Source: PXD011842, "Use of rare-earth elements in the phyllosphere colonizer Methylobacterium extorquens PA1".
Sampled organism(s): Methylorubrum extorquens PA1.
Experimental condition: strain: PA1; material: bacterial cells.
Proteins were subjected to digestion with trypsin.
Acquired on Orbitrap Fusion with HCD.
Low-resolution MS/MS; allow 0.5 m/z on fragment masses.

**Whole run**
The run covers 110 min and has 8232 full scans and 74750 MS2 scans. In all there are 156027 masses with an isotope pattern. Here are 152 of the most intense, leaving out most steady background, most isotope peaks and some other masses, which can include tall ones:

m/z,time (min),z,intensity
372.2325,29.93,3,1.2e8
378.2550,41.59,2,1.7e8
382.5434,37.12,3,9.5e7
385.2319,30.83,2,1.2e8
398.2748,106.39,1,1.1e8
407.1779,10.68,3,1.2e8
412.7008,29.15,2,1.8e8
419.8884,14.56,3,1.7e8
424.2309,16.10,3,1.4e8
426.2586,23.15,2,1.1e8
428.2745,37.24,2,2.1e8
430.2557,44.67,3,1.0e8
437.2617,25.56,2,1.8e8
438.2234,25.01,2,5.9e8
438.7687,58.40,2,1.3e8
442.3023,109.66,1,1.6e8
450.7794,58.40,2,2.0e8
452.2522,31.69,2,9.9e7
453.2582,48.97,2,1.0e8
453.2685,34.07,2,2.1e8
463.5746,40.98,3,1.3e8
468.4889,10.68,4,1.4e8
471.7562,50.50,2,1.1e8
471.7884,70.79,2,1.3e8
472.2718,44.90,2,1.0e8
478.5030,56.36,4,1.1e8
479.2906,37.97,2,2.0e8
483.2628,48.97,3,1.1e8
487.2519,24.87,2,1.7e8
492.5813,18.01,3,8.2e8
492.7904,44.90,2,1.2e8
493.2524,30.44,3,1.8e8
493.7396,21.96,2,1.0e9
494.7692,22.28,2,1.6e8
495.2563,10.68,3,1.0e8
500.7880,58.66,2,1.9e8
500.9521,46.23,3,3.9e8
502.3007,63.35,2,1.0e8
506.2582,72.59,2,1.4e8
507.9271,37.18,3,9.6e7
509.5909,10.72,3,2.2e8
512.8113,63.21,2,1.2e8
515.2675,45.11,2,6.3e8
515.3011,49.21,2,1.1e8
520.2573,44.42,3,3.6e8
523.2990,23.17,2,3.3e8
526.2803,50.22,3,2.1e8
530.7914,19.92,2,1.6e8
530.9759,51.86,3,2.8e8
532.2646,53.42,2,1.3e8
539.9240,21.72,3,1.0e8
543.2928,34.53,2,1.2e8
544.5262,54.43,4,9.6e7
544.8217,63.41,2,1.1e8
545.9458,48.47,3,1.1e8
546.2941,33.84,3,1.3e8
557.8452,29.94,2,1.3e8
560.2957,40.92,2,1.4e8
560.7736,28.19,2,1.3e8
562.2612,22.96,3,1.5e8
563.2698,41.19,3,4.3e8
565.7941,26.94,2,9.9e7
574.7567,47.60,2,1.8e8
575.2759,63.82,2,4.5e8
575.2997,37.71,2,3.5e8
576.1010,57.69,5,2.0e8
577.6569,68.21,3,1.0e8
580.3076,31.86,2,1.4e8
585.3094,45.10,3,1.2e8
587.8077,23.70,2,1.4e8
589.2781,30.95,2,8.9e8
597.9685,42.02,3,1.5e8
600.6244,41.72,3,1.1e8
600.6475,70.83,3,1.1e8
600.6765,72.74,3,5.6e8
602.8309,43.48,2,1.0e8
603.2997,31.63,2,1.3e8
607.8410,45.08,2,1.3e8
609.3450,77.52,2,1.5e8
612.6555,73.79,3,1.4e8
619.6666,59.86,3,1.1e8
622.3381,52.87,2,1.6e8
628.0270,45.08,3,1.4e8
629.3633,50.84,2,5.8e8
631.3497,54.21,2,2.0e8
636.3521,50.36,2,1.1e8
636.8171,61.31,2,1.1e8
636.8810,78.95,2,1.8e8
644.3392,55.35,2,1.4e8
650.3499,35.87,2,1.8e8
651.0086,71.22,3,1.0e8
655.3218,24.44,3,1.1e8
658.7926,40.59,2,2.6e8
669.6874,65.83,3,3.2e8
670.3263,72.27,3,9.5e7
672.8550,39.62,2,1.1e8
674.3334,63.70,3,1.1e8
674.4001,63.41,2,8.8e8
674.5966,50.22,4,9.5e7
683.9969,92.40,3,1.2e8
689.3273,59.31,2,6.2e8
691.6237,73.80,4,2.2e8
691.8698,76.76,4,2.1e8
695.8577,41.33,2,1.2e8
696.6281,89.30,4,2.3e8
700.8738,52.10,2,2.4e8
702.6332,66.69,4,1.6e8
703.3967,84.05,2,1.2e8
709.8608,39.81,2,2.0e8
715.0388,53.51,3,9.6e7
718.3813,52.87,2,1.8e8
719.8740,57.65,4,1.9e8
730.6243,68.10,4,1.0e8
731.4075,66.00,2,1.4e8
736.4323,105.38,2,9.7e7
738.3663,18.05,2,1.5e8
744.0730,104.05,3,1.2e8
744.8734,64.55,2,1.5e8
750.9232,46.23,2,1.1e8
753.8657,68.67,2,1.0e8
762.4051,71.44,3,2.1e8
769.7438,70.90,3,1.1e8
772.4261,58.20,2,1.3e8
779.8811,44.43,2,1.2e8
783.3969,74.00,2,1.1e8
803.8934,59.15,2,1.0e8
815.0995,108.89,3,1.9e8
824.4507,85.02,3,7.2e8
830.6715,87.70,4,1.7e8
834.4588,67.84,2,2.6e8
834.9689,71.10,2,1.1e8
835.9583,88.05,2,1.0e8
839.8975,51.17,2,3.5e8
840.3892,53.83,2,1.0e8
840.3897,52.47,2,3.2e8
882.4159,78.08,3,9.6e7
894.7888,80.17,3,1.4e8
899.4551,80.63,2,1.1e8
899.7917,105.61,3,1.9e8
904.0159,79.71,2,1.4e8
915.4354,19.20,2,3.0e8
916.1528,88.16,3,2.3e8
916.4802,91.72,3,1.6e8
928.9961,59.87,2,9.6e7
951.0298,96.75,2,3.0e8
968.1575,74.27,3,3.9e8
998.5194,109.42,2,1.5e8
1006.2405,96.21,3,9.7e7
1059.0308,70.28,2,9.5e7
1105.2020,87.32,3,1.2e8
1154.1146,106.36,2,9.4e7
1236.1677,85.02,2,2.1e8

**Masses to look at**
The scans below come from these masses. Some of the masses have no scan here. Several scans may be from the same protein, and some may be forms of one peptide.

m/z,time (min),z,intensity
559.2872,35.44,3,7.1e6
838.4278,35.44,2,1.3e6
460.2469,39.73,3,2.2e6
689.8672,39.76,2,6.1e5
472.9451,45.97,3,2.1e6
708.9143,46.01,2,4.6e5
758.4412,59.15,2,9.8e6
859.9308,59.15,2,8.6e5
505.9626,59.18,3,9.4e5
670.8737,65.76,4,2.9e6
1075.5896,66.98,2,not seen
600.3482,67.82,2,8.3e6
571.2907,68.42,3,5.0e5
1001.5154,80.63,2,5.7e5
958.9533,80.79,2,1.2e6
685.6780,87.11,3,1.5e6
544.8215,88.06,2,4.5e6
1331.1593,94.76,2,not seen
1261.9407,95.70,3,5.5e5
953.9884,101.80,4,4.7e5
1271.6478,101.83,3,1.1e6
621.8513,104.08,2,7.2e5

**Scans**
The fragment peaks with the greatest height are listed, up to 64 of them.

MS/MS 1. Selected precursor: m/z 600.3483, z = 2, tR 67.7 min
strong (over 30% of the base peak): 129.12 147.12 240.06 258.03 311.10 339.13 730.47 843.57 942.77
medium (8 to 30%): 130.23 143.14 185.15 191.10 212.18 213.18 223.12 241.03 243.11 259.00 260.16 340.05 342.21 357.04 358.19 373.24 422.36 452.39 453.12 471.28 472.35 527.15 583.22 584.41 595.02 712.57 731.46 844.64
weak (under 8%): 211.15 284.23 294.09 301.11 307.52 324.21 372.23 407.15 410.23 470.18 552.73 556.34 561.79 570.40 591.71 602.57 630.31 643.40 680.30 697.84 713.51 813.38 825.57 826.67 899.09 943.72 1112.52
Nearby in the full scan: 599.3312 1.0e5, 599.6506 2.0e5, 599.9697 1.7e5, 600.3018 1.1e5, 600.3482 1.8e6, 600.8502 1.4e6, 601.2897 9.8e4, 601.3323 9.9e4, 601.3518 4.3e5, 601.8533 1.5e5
Sequence: EQVIEEVLLK (confident, 99%)
From: 3-hydroxybutyrate dehydrogenase (BK022_13115, A0A1S1P4Y2, Methylorubrum extorquens)
Peak annotations:
129.12 y1-H2O
147.12 y1
240.06 b2-H2O
243.11 y2-NH3
258.03 b2
260.16 y2
301.11 y5^2
339.13 b3-H2O
357.04 b3
373.24 y3
422.36 y7^2
452.39 b4-H2O
453.12 b4-NH3
470.18 b4
472.35 y4
730.47 y6
731.46 y6+i
825.57 y7-H2O
843.57 y7
844.64 y7+i
942.77 y8
943.72 y8+i

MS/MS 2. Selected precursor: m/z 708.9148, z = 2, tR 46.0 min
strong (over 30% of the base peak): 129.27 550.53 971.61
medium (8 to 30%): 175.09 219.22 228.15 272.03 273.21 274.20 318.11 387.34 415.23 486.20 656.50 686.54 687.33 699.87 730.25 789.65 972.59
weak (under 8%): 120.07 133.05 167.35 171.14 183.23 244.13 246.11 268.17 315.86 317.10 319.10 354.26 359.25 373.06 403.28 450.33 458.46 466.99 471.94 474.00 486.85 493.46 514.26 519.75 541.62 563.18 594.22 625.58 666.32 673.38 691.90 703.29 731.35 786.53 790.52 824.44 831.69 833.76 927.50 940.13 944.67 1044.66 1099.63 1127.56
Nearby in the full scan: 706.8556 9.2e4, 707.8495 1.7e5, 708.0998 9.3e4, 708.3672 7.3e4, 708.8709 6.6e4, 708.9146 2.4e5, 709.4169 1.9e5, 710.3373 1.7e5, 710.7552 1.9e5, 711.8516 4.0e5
Sequence: FAVKPTSSILTPR (confident, 99%)
From: Chorismate synthase (aroC, A9W6U7, Methylorubrum extorquens)
Peak annotations:
175.09 y1
219.22 b2
272.03 y2
318.11 b3
373.06 y3
387.34 y7^2
486.20 y4
550.53 y10^2
686.54 y6
699.87 prec-H2O^2
971.61 y9
972.59 y9+i
1044.66 b10
1099.63 y10
1127.56 b11-H2O

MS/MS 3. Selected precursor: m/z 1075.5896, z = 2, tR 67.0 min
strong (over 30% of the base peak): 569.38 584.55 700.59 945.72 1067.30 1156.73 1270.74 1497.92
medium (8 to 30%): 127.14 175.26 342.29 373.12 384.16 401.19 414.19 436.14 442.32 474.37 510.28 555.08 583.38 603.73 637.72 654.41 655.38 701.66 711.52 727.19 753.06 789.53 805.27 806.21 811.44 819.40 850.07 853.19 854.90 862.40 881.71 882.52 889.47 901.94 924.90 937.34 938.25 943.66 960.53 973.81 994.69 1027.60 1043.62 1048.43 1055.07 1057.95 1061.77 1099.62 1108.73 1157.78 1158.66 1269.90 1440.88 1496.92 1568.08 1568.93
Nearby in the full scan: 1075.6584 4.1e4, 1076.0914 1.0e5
Sequence: FLANHAGGILGGISSGEPVVVR (confident, 99%)
From: Chorismate synthase (aroC, A9W6U7, Methylorubrum extorquens)
Peak annotations:
175.26 y1
555.08 b12^2
569.38 y5
583.38 b5
654.41 b6
711.52 b7
727.19 b16^2
853.19 y18^2
881.71 b9
945.72 y20^2
994.69 b10
1099.62 y11
1108.73 b12
1156.73 y12
1157.78 y12+i
1269.90 y13
1496.92 y16
1568.08 y17
1568.93 y17+i

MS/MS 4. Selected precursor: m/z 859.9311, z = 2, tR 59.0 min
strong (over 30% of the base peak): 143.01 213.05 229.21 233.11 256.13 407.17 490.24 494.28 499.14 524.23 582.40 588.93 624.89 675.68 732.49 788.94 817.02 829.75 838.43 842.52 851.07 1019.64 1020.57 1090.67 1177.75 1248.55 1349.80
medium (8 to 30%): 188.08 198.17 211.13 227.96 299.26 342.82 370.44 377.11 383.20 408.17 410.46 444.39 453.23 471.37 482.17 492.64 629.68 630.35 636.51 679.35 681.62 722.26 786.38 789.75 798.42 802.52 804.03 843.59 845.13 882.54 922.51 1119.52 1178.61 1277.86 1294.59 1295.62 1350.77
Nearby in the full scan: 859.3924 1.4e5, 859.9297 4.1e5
Sequence: (carb)-VINTASAHSMVASPYK (probable, 90%)
From: 3-hydroxybutyrate dehydrogenase (BK022_13115, A0A1S1P4Y2, Methylorubrum extorquens)
Peak annotations:
143.01 b1
256.13 b2
370.44 b3
407.17 y3
453.23 b4-H2O
471.37 b4
494.28 y4
524.23 b5-H2O
624.89 y12^2
675.68 y13^2
732.49 y14^2
788.94 y15^2
851.07 prec-H2O^2
882.54 y8
1019.64 y9
1020.57 y9+i
1090.67 y10
1177.75 y11
1178.61 y11+i
1248.55 y12
1294.59 b13-H2O
1295.62 b13-NH3
1349.80 y13
1350.77 y13+i

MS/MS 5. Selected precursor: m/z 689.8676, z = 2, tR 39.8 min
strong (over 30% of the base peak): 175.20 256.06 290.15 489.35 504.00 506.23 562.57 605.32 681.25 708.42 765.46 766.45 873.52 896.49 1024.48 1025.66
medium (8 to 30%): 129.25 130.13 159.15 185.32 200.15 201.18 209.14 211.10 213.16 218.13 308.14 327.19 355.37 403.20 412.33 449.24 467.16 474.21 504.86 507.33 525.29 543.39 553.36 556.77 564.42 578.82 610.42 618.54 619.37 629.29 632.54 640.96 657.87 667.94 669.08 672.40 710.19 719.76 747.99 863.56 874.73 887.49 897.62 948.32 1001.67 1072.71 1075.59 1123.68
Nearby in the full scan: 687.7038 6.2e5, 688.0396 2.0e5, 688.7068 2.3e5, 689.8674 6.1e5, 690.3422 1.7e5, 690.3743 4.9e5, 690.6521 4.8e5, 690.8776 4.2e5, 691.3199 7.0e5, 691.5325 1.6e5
Sequence: AALVQMGPHAIDR (confident, 99%)
From: Chorismate synthase (aroC, A9W6U7, Methylorubrum extorquens)
Peak annotations:
175.20 y1
256.06 b3
290.15 y2
327.19 a4
355.37 b4
403.20 y3
474.21 y4
562.57 y10^2
681.25 prec-H2O^2
708.42 y6
765.46 y7
766.45 y7+i
887.49 b9-H2O
896.49 y8
897.62 y8+i
1024.48 y9
1025.66 y9+i
1123.68 y10

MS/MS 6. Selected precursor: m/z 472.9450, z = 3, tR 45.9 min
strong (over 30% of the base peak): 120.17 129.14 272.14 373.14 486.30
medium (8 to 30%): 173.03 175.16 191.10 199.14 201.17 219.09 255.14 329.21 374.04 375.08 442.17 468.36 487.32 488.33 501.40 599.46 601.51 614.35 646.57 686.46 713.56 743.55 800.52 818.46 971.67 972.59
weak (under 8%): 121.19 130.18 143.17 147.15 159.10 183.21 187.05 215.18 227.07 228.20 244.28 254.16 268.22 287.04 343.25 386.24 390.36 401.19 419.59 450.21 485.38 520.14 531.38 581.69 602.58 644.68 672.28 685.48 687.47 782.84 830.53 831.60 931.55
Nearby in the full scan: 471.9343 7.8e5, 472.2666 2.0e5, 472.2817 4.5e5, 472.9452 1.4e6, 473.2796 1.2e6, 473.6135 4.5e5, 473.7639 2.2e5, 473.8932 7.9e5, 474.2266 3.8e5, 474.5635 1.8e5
The same neutral mass as scan 2, in a different charge state and at about the same time. The peaks in common include scan 2's b2, y1, y2, y3, y4, y6 and y9.
Sequence: FAVKPTSSILTPR (confident, 99%)
From: Chorismate synthase (aroC, A9W6U7, Methylorubrum extorquens)
Peak annotations:
120.17 imm F
175.16 y1
191.10 a2
201.17 b2-H2O
219.09 b2
254.16 y2-H2O
255.14 y2-NH3
272.14 y2
373.14 y3
374.04 y3+i
468.36 y4-H2O
486.30 y4
487.32 y4+i
599.46 y5
686.46 y6
818.46 b8
931.55 b9
971.67 y9
972.59 y9+i

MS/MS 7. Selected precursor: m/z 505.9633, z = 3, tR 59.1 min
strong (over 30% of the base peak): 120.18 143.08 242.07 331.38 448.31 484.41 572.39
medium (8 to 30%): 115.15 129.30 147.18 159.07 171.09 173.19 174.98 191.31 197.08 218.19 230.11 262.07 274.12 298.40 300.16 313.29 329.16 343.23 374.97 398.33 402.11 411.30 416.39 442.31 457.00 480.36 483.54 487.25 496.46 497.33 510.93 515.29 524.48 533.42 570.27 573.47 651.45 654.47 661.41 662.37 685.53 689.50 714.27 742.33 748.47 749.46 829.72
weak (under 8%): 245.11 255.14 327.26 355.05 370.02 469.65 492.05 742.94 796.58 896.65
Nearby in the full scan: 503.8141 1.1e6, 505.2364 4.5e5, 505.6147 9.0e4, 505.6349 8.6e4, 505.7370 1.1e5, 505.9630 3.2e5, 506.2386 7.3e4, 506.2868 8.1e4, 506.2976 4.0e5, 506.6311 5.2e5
Sequence: AAVVTGSTSGIGLAIAK (confident, 99%)
From: 3-hydroxybutyrate dehydrogenase (BK022_13115, A0A1S1P4Y2, Methylorubrum extorquens)
Peak annotations:
115.15 a2
143.08 b2
147.18 y1
218.19 y2
242.07 b3
313.29 y3-H2O or a4
331.38 y3
402.11 y4
416.39 b10^2
442.31 b5
497.33 y5-H2O
515.29 y5
572.39 y6
573.47 y6+i
685.53 y7 or b16^2
742.33 y8

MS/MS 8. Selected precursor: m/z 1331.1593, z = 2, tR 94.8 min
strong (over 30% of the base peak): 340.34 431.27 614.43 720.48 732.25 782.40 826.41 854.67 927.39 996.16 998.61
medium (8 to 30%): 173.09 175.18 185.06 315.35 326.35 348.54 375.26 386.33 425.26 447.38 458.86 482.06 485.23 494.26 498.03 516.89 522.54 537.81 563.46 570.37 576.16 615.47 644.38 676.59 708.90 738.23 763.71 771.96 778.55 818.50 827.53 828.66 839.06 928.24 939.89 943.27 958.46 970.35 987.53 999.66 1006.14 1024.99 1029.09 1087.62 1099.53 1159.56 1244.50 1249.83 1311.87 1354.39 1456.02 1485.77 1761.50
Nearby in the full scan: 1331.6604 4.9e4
Sequence: IC(cam)TFEASPDALVMQVATPDPAGLTR picked at isotope +1 (probable, 90%)
From: DUF2218 domain-containing protein (KEC54_19070, A0AAX3WB42, Methylorubrum extorquens)
Peak annotations:
175.18 y1
375.26 b3
494.26 a4
614.43 y6
615.47 y6+i
826.41 y8
827.53 y8+i
927.39 y9
928.24 y9+i
970.35 y19^2
998.61 y10
999.66 y10+i

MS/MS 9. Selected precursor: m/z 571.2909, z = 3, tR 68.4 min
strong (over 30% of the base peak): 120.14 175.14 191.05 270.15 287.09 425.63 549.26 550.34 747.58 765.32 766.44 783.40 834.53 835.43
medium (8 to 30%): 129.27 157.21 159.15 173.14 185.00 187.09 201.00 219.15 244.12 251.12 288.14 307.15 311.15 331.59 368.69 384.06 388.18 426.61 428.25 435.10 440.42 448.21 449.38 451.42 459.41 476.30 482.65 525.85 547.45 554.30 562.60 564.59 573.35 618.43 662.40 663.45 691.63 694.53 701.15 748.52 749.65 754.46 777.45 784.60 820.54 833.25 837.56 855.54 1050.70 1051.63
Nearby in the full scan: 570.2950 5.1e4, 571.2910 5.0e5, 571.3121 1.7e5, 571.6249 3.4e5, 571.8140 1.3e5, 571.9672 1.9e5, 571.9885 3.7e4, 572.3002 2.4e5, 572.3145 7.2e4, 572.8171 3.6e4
Sequence: FAFRENLGDITWSR (confident, 99%)
From: DUF2218 domain-containing protein (KEC54_19070, A0AAX3WB42, Methylorubrum extorquens)
Peak annotations:
120.14 imm F
159.15 imm W
175.14 y1
191.05 a2
219.15 b2
244.12 y2-H2O
448.21 y3
459.41 b8-H2O^2
525.85 b9^2
549.26 y4
573.35 b10-H2O^2
662.40 y5
663.45 y5+i
747.58 y12^2
765.32 b6
777.45 y6
783.40 y13^2
834.53 y7

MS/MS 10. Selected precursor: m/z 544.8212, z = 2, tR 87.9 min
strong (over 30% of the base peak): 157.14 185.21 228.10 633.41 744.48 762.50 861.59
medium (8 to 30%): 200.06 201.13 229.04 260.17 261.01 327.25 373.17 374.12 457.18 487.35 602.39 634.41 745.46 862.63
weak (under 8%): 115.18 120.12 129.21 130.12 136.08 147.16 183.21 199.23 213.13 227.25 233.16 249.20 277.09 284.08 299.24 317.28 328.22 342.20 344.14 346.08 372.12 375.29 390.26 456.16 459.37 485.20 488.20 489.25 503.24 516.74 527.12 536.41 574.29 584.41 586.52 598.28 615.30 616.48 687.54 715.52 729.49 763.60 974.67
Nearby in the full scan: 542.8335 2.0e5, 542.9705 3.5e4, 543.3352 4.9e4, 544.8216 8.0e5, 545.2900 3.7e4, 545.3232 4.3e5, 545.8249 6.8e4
Sequence: unidentified

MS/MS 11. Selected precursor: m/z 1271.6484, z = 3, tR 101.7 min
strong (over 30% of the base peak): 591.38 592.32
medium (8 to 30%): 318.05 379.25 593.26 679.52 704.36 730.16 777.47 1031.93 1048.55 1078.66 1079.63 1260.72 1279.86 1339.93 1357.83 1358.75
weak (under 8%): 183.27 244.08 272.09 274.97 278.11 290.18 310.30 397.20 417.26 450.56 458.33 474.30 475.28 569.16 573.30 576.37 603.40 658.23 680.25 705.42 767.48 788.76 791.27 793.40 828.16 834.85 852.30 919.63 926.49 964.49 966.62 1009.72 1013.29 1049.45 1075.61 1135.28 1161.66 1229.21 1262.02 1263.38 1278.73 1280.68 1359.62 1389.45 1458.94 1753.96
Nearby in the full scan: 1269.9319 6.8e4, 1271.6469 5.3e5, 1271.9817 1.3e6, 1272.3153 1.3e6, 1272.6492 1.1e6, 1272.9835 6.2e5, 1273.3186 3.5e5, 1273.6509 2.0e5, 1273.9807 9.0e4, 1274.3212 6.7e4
Sequence: TAALELATHGITVNC(cam)ISPGYVWTPLVESQIPDTMK (probable, 90%)
From: 3-hydroxybutyrate dehydrogenase (BK022_13115, A0A1S1P4Y2, Methylorubrum extorquens)
Peak annotations:
278.11 y2
379.25 y3
458.33 a5
573.30 y5-H2O
591.38 y5
592.32 y5+i
679.52 y12^2
704.36 y6
730.16 y13^2
919.63 y8
1048.55 y9
1049.45 y9+i
1078.66 b11
1079.63 b11+i
1161.66 b12-H2O
1260.72 y11
1278.73 b13
1357.83 y12
1458.94 y13

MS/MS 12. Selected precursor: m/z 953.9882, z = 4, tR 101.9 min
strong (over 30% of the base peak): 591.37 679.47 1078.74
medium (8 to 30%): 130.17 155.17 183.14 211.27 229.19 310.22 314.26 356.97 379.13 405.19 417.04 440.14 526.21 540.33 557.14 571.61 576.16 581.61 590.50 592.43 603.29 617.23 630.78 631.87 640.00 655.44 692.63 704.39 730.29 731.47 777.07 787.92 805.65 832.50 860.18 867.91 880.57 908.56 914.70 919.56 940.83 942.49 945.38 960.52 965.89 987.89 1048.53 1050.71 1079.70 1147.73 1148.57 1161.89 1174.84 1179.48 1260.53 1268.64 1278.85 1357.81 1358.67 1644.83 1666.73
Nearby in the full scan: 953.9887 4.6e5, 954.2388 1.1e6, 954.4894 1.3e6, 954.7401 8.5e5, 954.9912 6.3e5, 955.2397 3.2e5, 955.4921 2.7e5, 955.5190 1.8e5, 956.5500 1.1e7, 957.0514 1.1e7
The same neutral mass as scan 11, in a different charge state and at about the same time. Shared peaks include that scan's b13, y3, y5, y6, y8, y9, y12 and y12^2.
Sequence: TAALELATHGITVNC(cam)ISPGYVWTPLVESQIPDTMK (confident, 99%)
From: 3-hydroxybutyrate dehydrogenase (BK022_13115, A0A1S1P4Y2, Methylorubrum extorquens)
Peak annotations:
130.17 y1-NH3
155.17 b2-H2O
379.13 y3
417.04 y7^2
590.50 b12^2
591.37 y5
592.43 y5+i
640.00 b13^2
679.47 y12^2
704.39 y6
777.07 b15^2
832.50 y7
880.57 a9
908.56 b9
919.56 y8
1048.53 y9
1050.71 a11
1078.74 b11
1079.70 b11+i
1147.73 y10
1148.57 y10+i
1278.85 b13
1357.81 y12
1358.67 y12+i
1644.83 y14

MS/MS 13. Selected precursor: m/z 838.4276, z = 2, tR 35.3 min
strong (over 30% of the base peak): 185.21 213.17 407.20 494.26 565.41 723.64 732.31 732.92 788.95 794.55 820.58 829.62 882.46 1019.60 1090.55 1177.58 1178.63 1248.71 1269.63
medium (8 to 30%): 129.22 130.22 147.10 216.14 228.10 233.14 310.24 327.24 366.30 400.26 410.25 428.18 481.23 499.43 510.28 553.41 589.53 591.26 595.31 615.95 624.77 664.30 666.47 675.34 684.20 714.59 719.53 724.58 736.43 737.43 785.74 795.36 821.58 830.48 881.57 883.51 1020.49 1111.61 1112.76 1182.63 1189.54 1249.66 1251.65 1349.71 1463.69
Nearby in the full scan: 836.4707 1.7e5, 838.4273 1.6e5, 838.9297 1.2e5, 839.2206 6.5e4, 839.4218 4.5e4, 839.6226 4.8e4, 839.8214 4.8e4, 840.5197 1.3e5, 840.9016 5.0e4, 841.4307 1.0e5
Against scan 4, this peptide measures about 43.01 Da lighter. Recurring here: that scan's y9, y10, y11, y12, y12^2, y13, y14^2 and y15^2. Moved by the same mass: that scan's b2 to 213.17, b3 to 327.24, b4 to 428.18.
Sequence: VINTASAHSMVASPYK (confident, 99%)
From: 3-hydroxybutyrate dehydrogenase (BK022_13115, A0A1S1P4Y2, Methylorubrum extorquens)
Peak annotations:
129.22 y1-H2O
147.10 y1
185.21 a2
213.17 b2
310.24 y2 or b3-NH3
327.24 b3
400.26 a4
407.20 y3
410.25 b4-H2O
428.18 b4
481.23 b5-H2O
494.26 y4
499.43 b5
510.28 y9^2
565.41 y5
589.53 y11^2
615.95 y12-H2O^2
624.77 y12^2
664.30 y6
666.47 y13-H2O^2
732.31 y14^2
788.95 y15^2
794.55 b8
829.62 prec-H2O^2
881.57 b9
882.46 y8
883.51 y8+i
1019.60 y9
1020.49 y9+i
1090.55 y10
1111.61 b11
1112.76 b11+i
1177.58 y11
1178.63 y11+i
1182.63 b12
1248.71 y12
1249.66 y12+i
1251.65 b13-H2O
1269.63 b13
1349.71 y13
1463.69 y14

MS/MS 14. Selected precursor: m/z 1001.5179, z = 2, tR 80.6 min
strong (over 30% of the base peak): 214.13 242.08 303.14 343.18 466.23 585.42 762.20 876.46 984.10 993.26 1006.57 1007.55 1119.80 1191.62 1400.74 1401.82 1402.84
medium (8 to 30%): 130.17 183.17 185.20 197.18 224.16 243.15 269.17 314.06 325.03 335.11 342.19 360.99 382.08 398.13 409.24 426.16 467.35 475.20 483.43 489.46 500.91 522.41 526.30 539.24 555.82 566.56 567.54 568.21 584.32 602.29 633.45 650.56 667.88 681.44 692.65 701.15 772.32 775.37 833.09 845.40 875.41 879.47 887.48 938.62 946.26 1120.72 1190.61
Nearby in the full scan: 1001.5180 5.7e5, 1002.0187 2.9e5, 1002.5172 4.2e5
Sequence: QLTTGTPIALMIENTDQR (confident, 98%)
From: Chorismate synthase (aroC, A9W6U7, Methylorubrum extorquens)
Peak annotations:
214.13 a2
224.16 b2-H2O
242.08 b2
303.14 y2
343.18 b3
426.16 b4-H2O
584.32 b6-H2O
602.29 b6
681.44 b7-H2O
762.20 y6
875.41 y7
1006.57 y8
1007.55 y8+i
1190.61 y10
1400.74 y12

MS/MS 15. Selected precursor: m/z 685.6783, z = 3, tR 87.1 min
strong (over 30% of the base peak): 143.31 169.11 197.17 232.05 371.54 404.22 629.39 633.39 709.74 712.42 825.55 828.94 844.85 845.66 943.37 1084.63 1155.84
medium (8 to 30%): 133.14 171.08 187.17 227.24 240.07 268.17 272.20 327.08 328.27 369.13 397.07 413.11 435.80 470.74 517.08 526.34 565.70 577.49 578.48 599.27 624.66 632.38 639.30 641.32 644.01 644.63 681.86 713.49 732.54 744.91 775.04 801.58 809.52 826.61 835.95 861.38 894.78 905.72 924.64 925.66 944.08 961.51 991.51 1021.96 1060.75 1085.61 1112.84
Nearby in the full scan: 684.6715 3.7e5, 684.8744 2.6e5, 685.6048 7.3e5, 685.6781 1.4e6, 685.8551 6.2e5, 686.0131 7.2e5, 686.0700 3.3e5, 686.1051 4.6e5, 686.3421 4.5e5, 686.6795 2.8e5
Sequence: AVPVAEAMMAC(cam)VLADHTLR (confident, 99%)
From: Chorismate synthase (aroC, A9W6U7, Methylorubrum extorquens)
Peak annotations:
171.08 b2
268.17 b3
526.34 y4
578.48 y10^2
629.39 y17^3
641.32 y5
644.01 y11^2
709.74 y12^2
712.42 y6
713.49 y6+i
744.91 y13^2
809.52 y14^2
825.55 y7
826.61 y7+i
835.95 y15-H2O^2
844.85 y15^2
894.78 y16^2
924.64 y8
943.37 y17^2
1084.63 y9
1085.61 y9+i

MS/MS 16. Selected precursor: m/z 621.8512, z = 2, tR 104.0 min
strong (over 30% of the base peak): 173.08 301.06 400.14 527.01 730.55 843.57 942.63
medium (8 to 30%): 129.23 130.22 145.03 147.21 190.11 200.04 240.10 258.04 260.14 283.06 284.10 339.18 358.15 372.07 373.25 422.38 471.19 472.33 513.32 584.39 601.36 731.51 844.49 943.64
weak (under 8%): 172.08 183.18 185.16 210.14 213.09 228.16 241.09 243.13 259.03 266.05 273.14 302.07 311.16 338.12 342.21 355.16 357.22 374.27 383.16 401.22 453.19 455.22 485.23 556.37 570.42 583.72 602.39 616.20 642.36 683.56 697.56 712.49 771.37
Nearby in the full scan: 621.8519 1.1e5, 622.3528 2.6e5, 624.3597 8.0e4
Compared with scan 1, this peptide measures about 43.01 Da heavier. Shared peaks include that scan's y1, y2, y3, y4, y6, y7, y7^2 and y8. Moved by the same mass: that scan's b2 to 301.06, b3 to 400.14, b4 to 513.32.
Sequence: (carb)-EQVIEEVLLK (probable, 90%)
From: 3-hydroxybutyrate dehydrogenase (BK022_13115, A0A1S1P4Y2, Methylorubrum extorquens)
Peak annotations:
145.03 a1
147.21 y1
173.08 b1
243.13 y2-NH3
260.14 y2
273.14 a2
283.06 b2-H2O
284.10 b2-NH3
301.06 b2
372.07 a3
373.25 y3
374.27 y3+i
383.16 b3-NH3
400.14 b3
401.22 b3+i
422.38 y7^2
472.33 y4
485.23 a4
513.32 b4
527.01 y9-H2O^2
584.39 y5-NH3
601.36 y5
602.39 y5+i
642.36 b5
712.49 y6-H2O
730.55 y6
731.51 y6+i
771.37 b6
843.57 y7
844.49 y7+i
942.63 y8
943.64 y8+i

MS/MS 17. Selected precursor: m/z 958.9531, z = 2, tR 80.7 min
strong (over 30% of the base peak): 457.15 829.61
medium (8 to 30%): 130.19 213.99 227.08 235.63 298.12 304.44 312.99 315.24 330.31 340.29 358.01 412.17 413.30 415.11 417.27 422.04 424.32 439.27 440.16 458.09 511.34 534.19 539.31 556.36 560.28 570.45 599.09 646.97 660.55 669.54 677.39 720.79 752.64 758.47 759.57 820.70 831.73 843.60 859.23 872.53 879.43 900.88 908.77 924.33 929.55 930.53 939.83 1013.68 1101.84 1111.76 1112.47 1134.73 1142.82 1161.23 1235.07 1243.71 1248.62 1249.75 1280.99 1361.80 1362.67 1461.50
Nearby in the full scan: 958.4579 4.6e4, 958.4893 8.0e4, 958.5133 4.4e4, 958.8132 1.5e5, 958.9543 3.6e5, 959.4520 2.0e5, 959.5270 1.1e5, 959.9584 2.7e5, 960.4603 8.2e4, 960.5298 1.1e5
Sequence: DGANVVLN(deam)GFGNPEDIER (probable, 90%) or DGANVVLNGFGN(deam)PEDIER (unlikely, 5%)
From: 3-hydroxybutyrate dehydrogenase (BK022_13115, A0A1S1P4Y2, Methylorubrum extorquens)
Peak annotations for the first candidate:
304.44 y2
330.31 a4
340.29 b4-H2O
358.01 b4
417.27 y3
439.27 b5-H2O
440.16 b5-NH3
457.15 b5
458.09 b5+i
539.31 b6-NH3
556.36 b6
669.54 b7
758.47 y6
872.53 y7
929.55 y8
1248.62 y11
1249.75 y11+i
1361.80 y12
1362.67 y12+i

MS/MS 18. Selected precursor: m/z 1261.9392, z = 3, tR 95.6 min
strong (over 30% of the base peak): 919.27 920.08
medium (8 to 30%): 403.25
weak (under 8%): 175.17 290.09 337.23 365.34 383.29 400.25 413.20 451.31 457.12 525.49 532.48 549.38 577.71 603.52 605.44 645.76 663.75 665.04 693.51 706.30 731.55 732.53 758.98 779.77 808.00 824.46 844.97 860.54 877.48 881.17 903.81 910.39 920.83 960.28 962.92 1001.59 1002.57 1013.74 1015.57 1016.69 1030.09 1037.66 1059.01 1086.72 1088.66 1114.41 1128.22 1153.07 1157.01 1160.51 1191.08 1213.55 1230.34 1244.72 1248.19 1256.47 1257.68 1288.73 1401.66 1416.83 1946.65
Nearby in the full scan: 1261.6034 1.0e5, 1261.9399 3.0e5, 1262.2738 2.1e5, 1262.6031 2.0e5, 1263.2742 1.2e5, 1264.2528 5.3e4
Sequence: VTTFGESHGVALGC(cam)VVDGC(cam)PPGLALEADEIQAELDR picked at isotope +1 (possible, 50%) or VTTFGESHGVALGC(cam)VVDGC(cam)PPGLALEAEDIQAELDR picked at isotope +1 (possible, 40%)
From: Chorismate synthase (aroC, A9W6U7, Methylorubrum extorquens), if the peptide is right
Peak annotations for the first candidate:
175.17 y1
290.09 y2
403.25 y3
532.48 y4
603.52 y5
731.55 y6
808.00 b16^2
919.27 y17^2
1015.57 b10
1086.72 b11
1088.66 y9
1248.19 b25^2
1288.73 y11
1401.66 y12
1416.83 b14

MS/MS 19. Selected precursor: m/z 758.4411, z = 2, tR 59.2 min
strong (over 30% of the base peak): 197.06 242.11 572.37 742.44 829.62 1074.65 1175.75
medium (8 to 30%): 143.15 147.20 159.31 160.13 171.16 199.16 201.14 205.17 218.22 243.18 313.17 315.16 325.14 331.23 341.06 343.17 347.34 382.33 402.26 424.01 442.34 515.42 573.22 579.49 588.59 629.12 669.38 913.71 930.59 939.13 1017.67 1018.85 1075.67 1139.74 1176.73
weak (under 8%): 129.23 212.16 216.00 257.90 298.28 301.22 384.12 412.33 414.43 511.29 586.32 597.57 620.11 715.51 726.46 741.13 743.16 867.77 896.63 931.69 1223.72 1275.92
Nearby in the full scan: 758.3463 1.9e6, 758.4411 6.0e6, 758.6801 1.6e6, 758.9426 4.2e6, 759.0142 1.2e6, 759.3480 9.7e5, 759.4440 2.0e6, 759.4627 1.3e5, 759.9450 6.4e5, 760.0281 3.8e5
The same neutral mass as scan 7, at another charge and at about the same time. Shared peaks include scan 7's b5, y1, y2, y3, y4, y5, y6 and y8.
Sequence: AAVVTGSTSGIGLAIAK (confident, 99%)
From: 3-hydroxybutyrate dehydrogenase (BK022_13115, A0A1S1P4Y2, Methylorubrum extorquens)
Peak annotations:
129.23 y1-H2O
143.15 b2
147.20 y1
201.14 y2-NH3
218.22 y2
242.11 b3
313.17 a4 or y3-H2O
331.23 y3
402.26 y4
414.43 a5
442.34 b5
515.42 y5
572.37 y6
573.22 y6+i
579.49 y13-H2O^2
586.32 b7
588.59 y13^2
669.38 b8-H2O
742.44 y8
829.62 y9
930.59 y10
931.69 y10+i
1017.67 y11
1018.85 y11+i
1074.65 y12
1075.67 y12+i
1175.75 y13
1176.73 y13+i

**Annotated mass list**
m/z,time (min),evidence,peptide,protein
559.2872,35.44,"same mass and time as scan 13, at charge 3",VINTASAHSMVASPYK,3-hydroxybutyrate dehydrogenase (A0A1S1P4Y2)
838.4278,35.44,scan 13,VINTASAHSMVASPYK,3-hydroxybutyrate dehydrogenase (A0A1S1P4Y2)
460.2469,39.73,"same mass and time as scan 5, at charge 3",AALVQMGPHAIDR,aroC
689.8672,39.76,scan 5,AALVQMGPHAIDR,aroC
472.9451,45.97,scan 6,FAVKPTSSILTPR,aroC
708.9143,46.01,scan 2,FAVKPTSSILTPR,aroC
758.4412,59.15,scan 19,AAVVTGSTSGIGLAIAK,3-hydroxybutyrate dehydrogenase (A0A1S1P4Y2)
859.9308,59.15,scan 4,(carb)-VINTASAHSMVASPYK,3-hydroxybutyrate dehydrogenase (A0A1S1P4Y2)
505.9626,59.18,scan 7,AAVVTGSTSGIGLAIAK,3-hydroxybutyrate dehydrogenase (A0A1S1P4Y2)
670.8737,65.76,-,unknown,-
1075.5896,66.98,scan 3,FLANHAGGILGGISSGEPVVVR,aroC
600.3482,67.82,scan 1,EQVIEEVLLK,3-hydroxybutyrate dehydrogenase (A0A1S1P4Y2)
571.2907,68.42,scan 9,FAFRENLGDITWSR,DUF2218 domain-containing protein (A0AAX3WB42)
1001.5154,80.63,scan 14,QLTTGTPIALMIENTDQR,aroC
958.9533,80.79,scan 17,DGANVVLN(deam)GFGNPEDIER (site uncertain),3-hydroxybutyrate dehydrogenase (A0A1S1P4Y2)
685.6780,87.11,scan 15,AVPVAEAMMAC(cam)VLADHTLR,aroC
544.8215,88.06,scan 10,unknown,-
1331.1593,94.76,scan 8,IC(cam)TFEASPDALVMQVATPDPAGLTR picked at isotope +1,DUF2218 domain-containing protein (A0AAX3WB42)
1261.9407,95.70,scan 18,VTTFGESHGVALGC(cam)VVDGC(cam)PPGLALEADEIQAELDR picked at isotope +1 (uncertain),"aroC, if the peptide is right"
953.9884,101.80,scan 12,TAALELATHGITVNC(cam)ISPGYVWTPLVESQIPDTMK,3-hydroxybutyrate dehydrogenase (A0A1S1P4Y2)
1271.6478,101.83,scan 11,TAALELATHGITVNC(cam)ISPGYVWTPLVESQIPDTMK,3-hydroxybutyrate dehydrogenase (A0A1S1P4Y2)
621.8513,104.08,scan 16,(carb)-EQVIEEVLLK,3-hydroxybutyrate dehydrogenase (A0A1S1P4Y2)

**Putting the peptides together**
- Scans 1, 4, 7, 11, 12, 13, 16, 17 and 19: 5 peptides of 3-hydroxybutyrate dehydrogenase (BK022_13115, A0A1S1P4Y2, Methylorubrum extorquens). These scans cover residues 7-23, 28-45, 138-153, 169-203 and 210-219 of its 261 residues.
- Scans 2, 3, 5, 6, 14 and 15: 5 peptides of Chorismate synthase (aroC, A9W6U7, Methylorubrum extorquens). These scans cover residues 81-98, 159-171, 279-313 and 339-357 of its 366 residues. Scan 18 may belong here too.
- Scans 8 and 9: 2 peptides of DUF2218 domain-containing protein (KEC54_19070, A0AAX3WB42, Methylorubrum extorquens). These scans cover residues 46-70 and 82-95 of its 97 residues.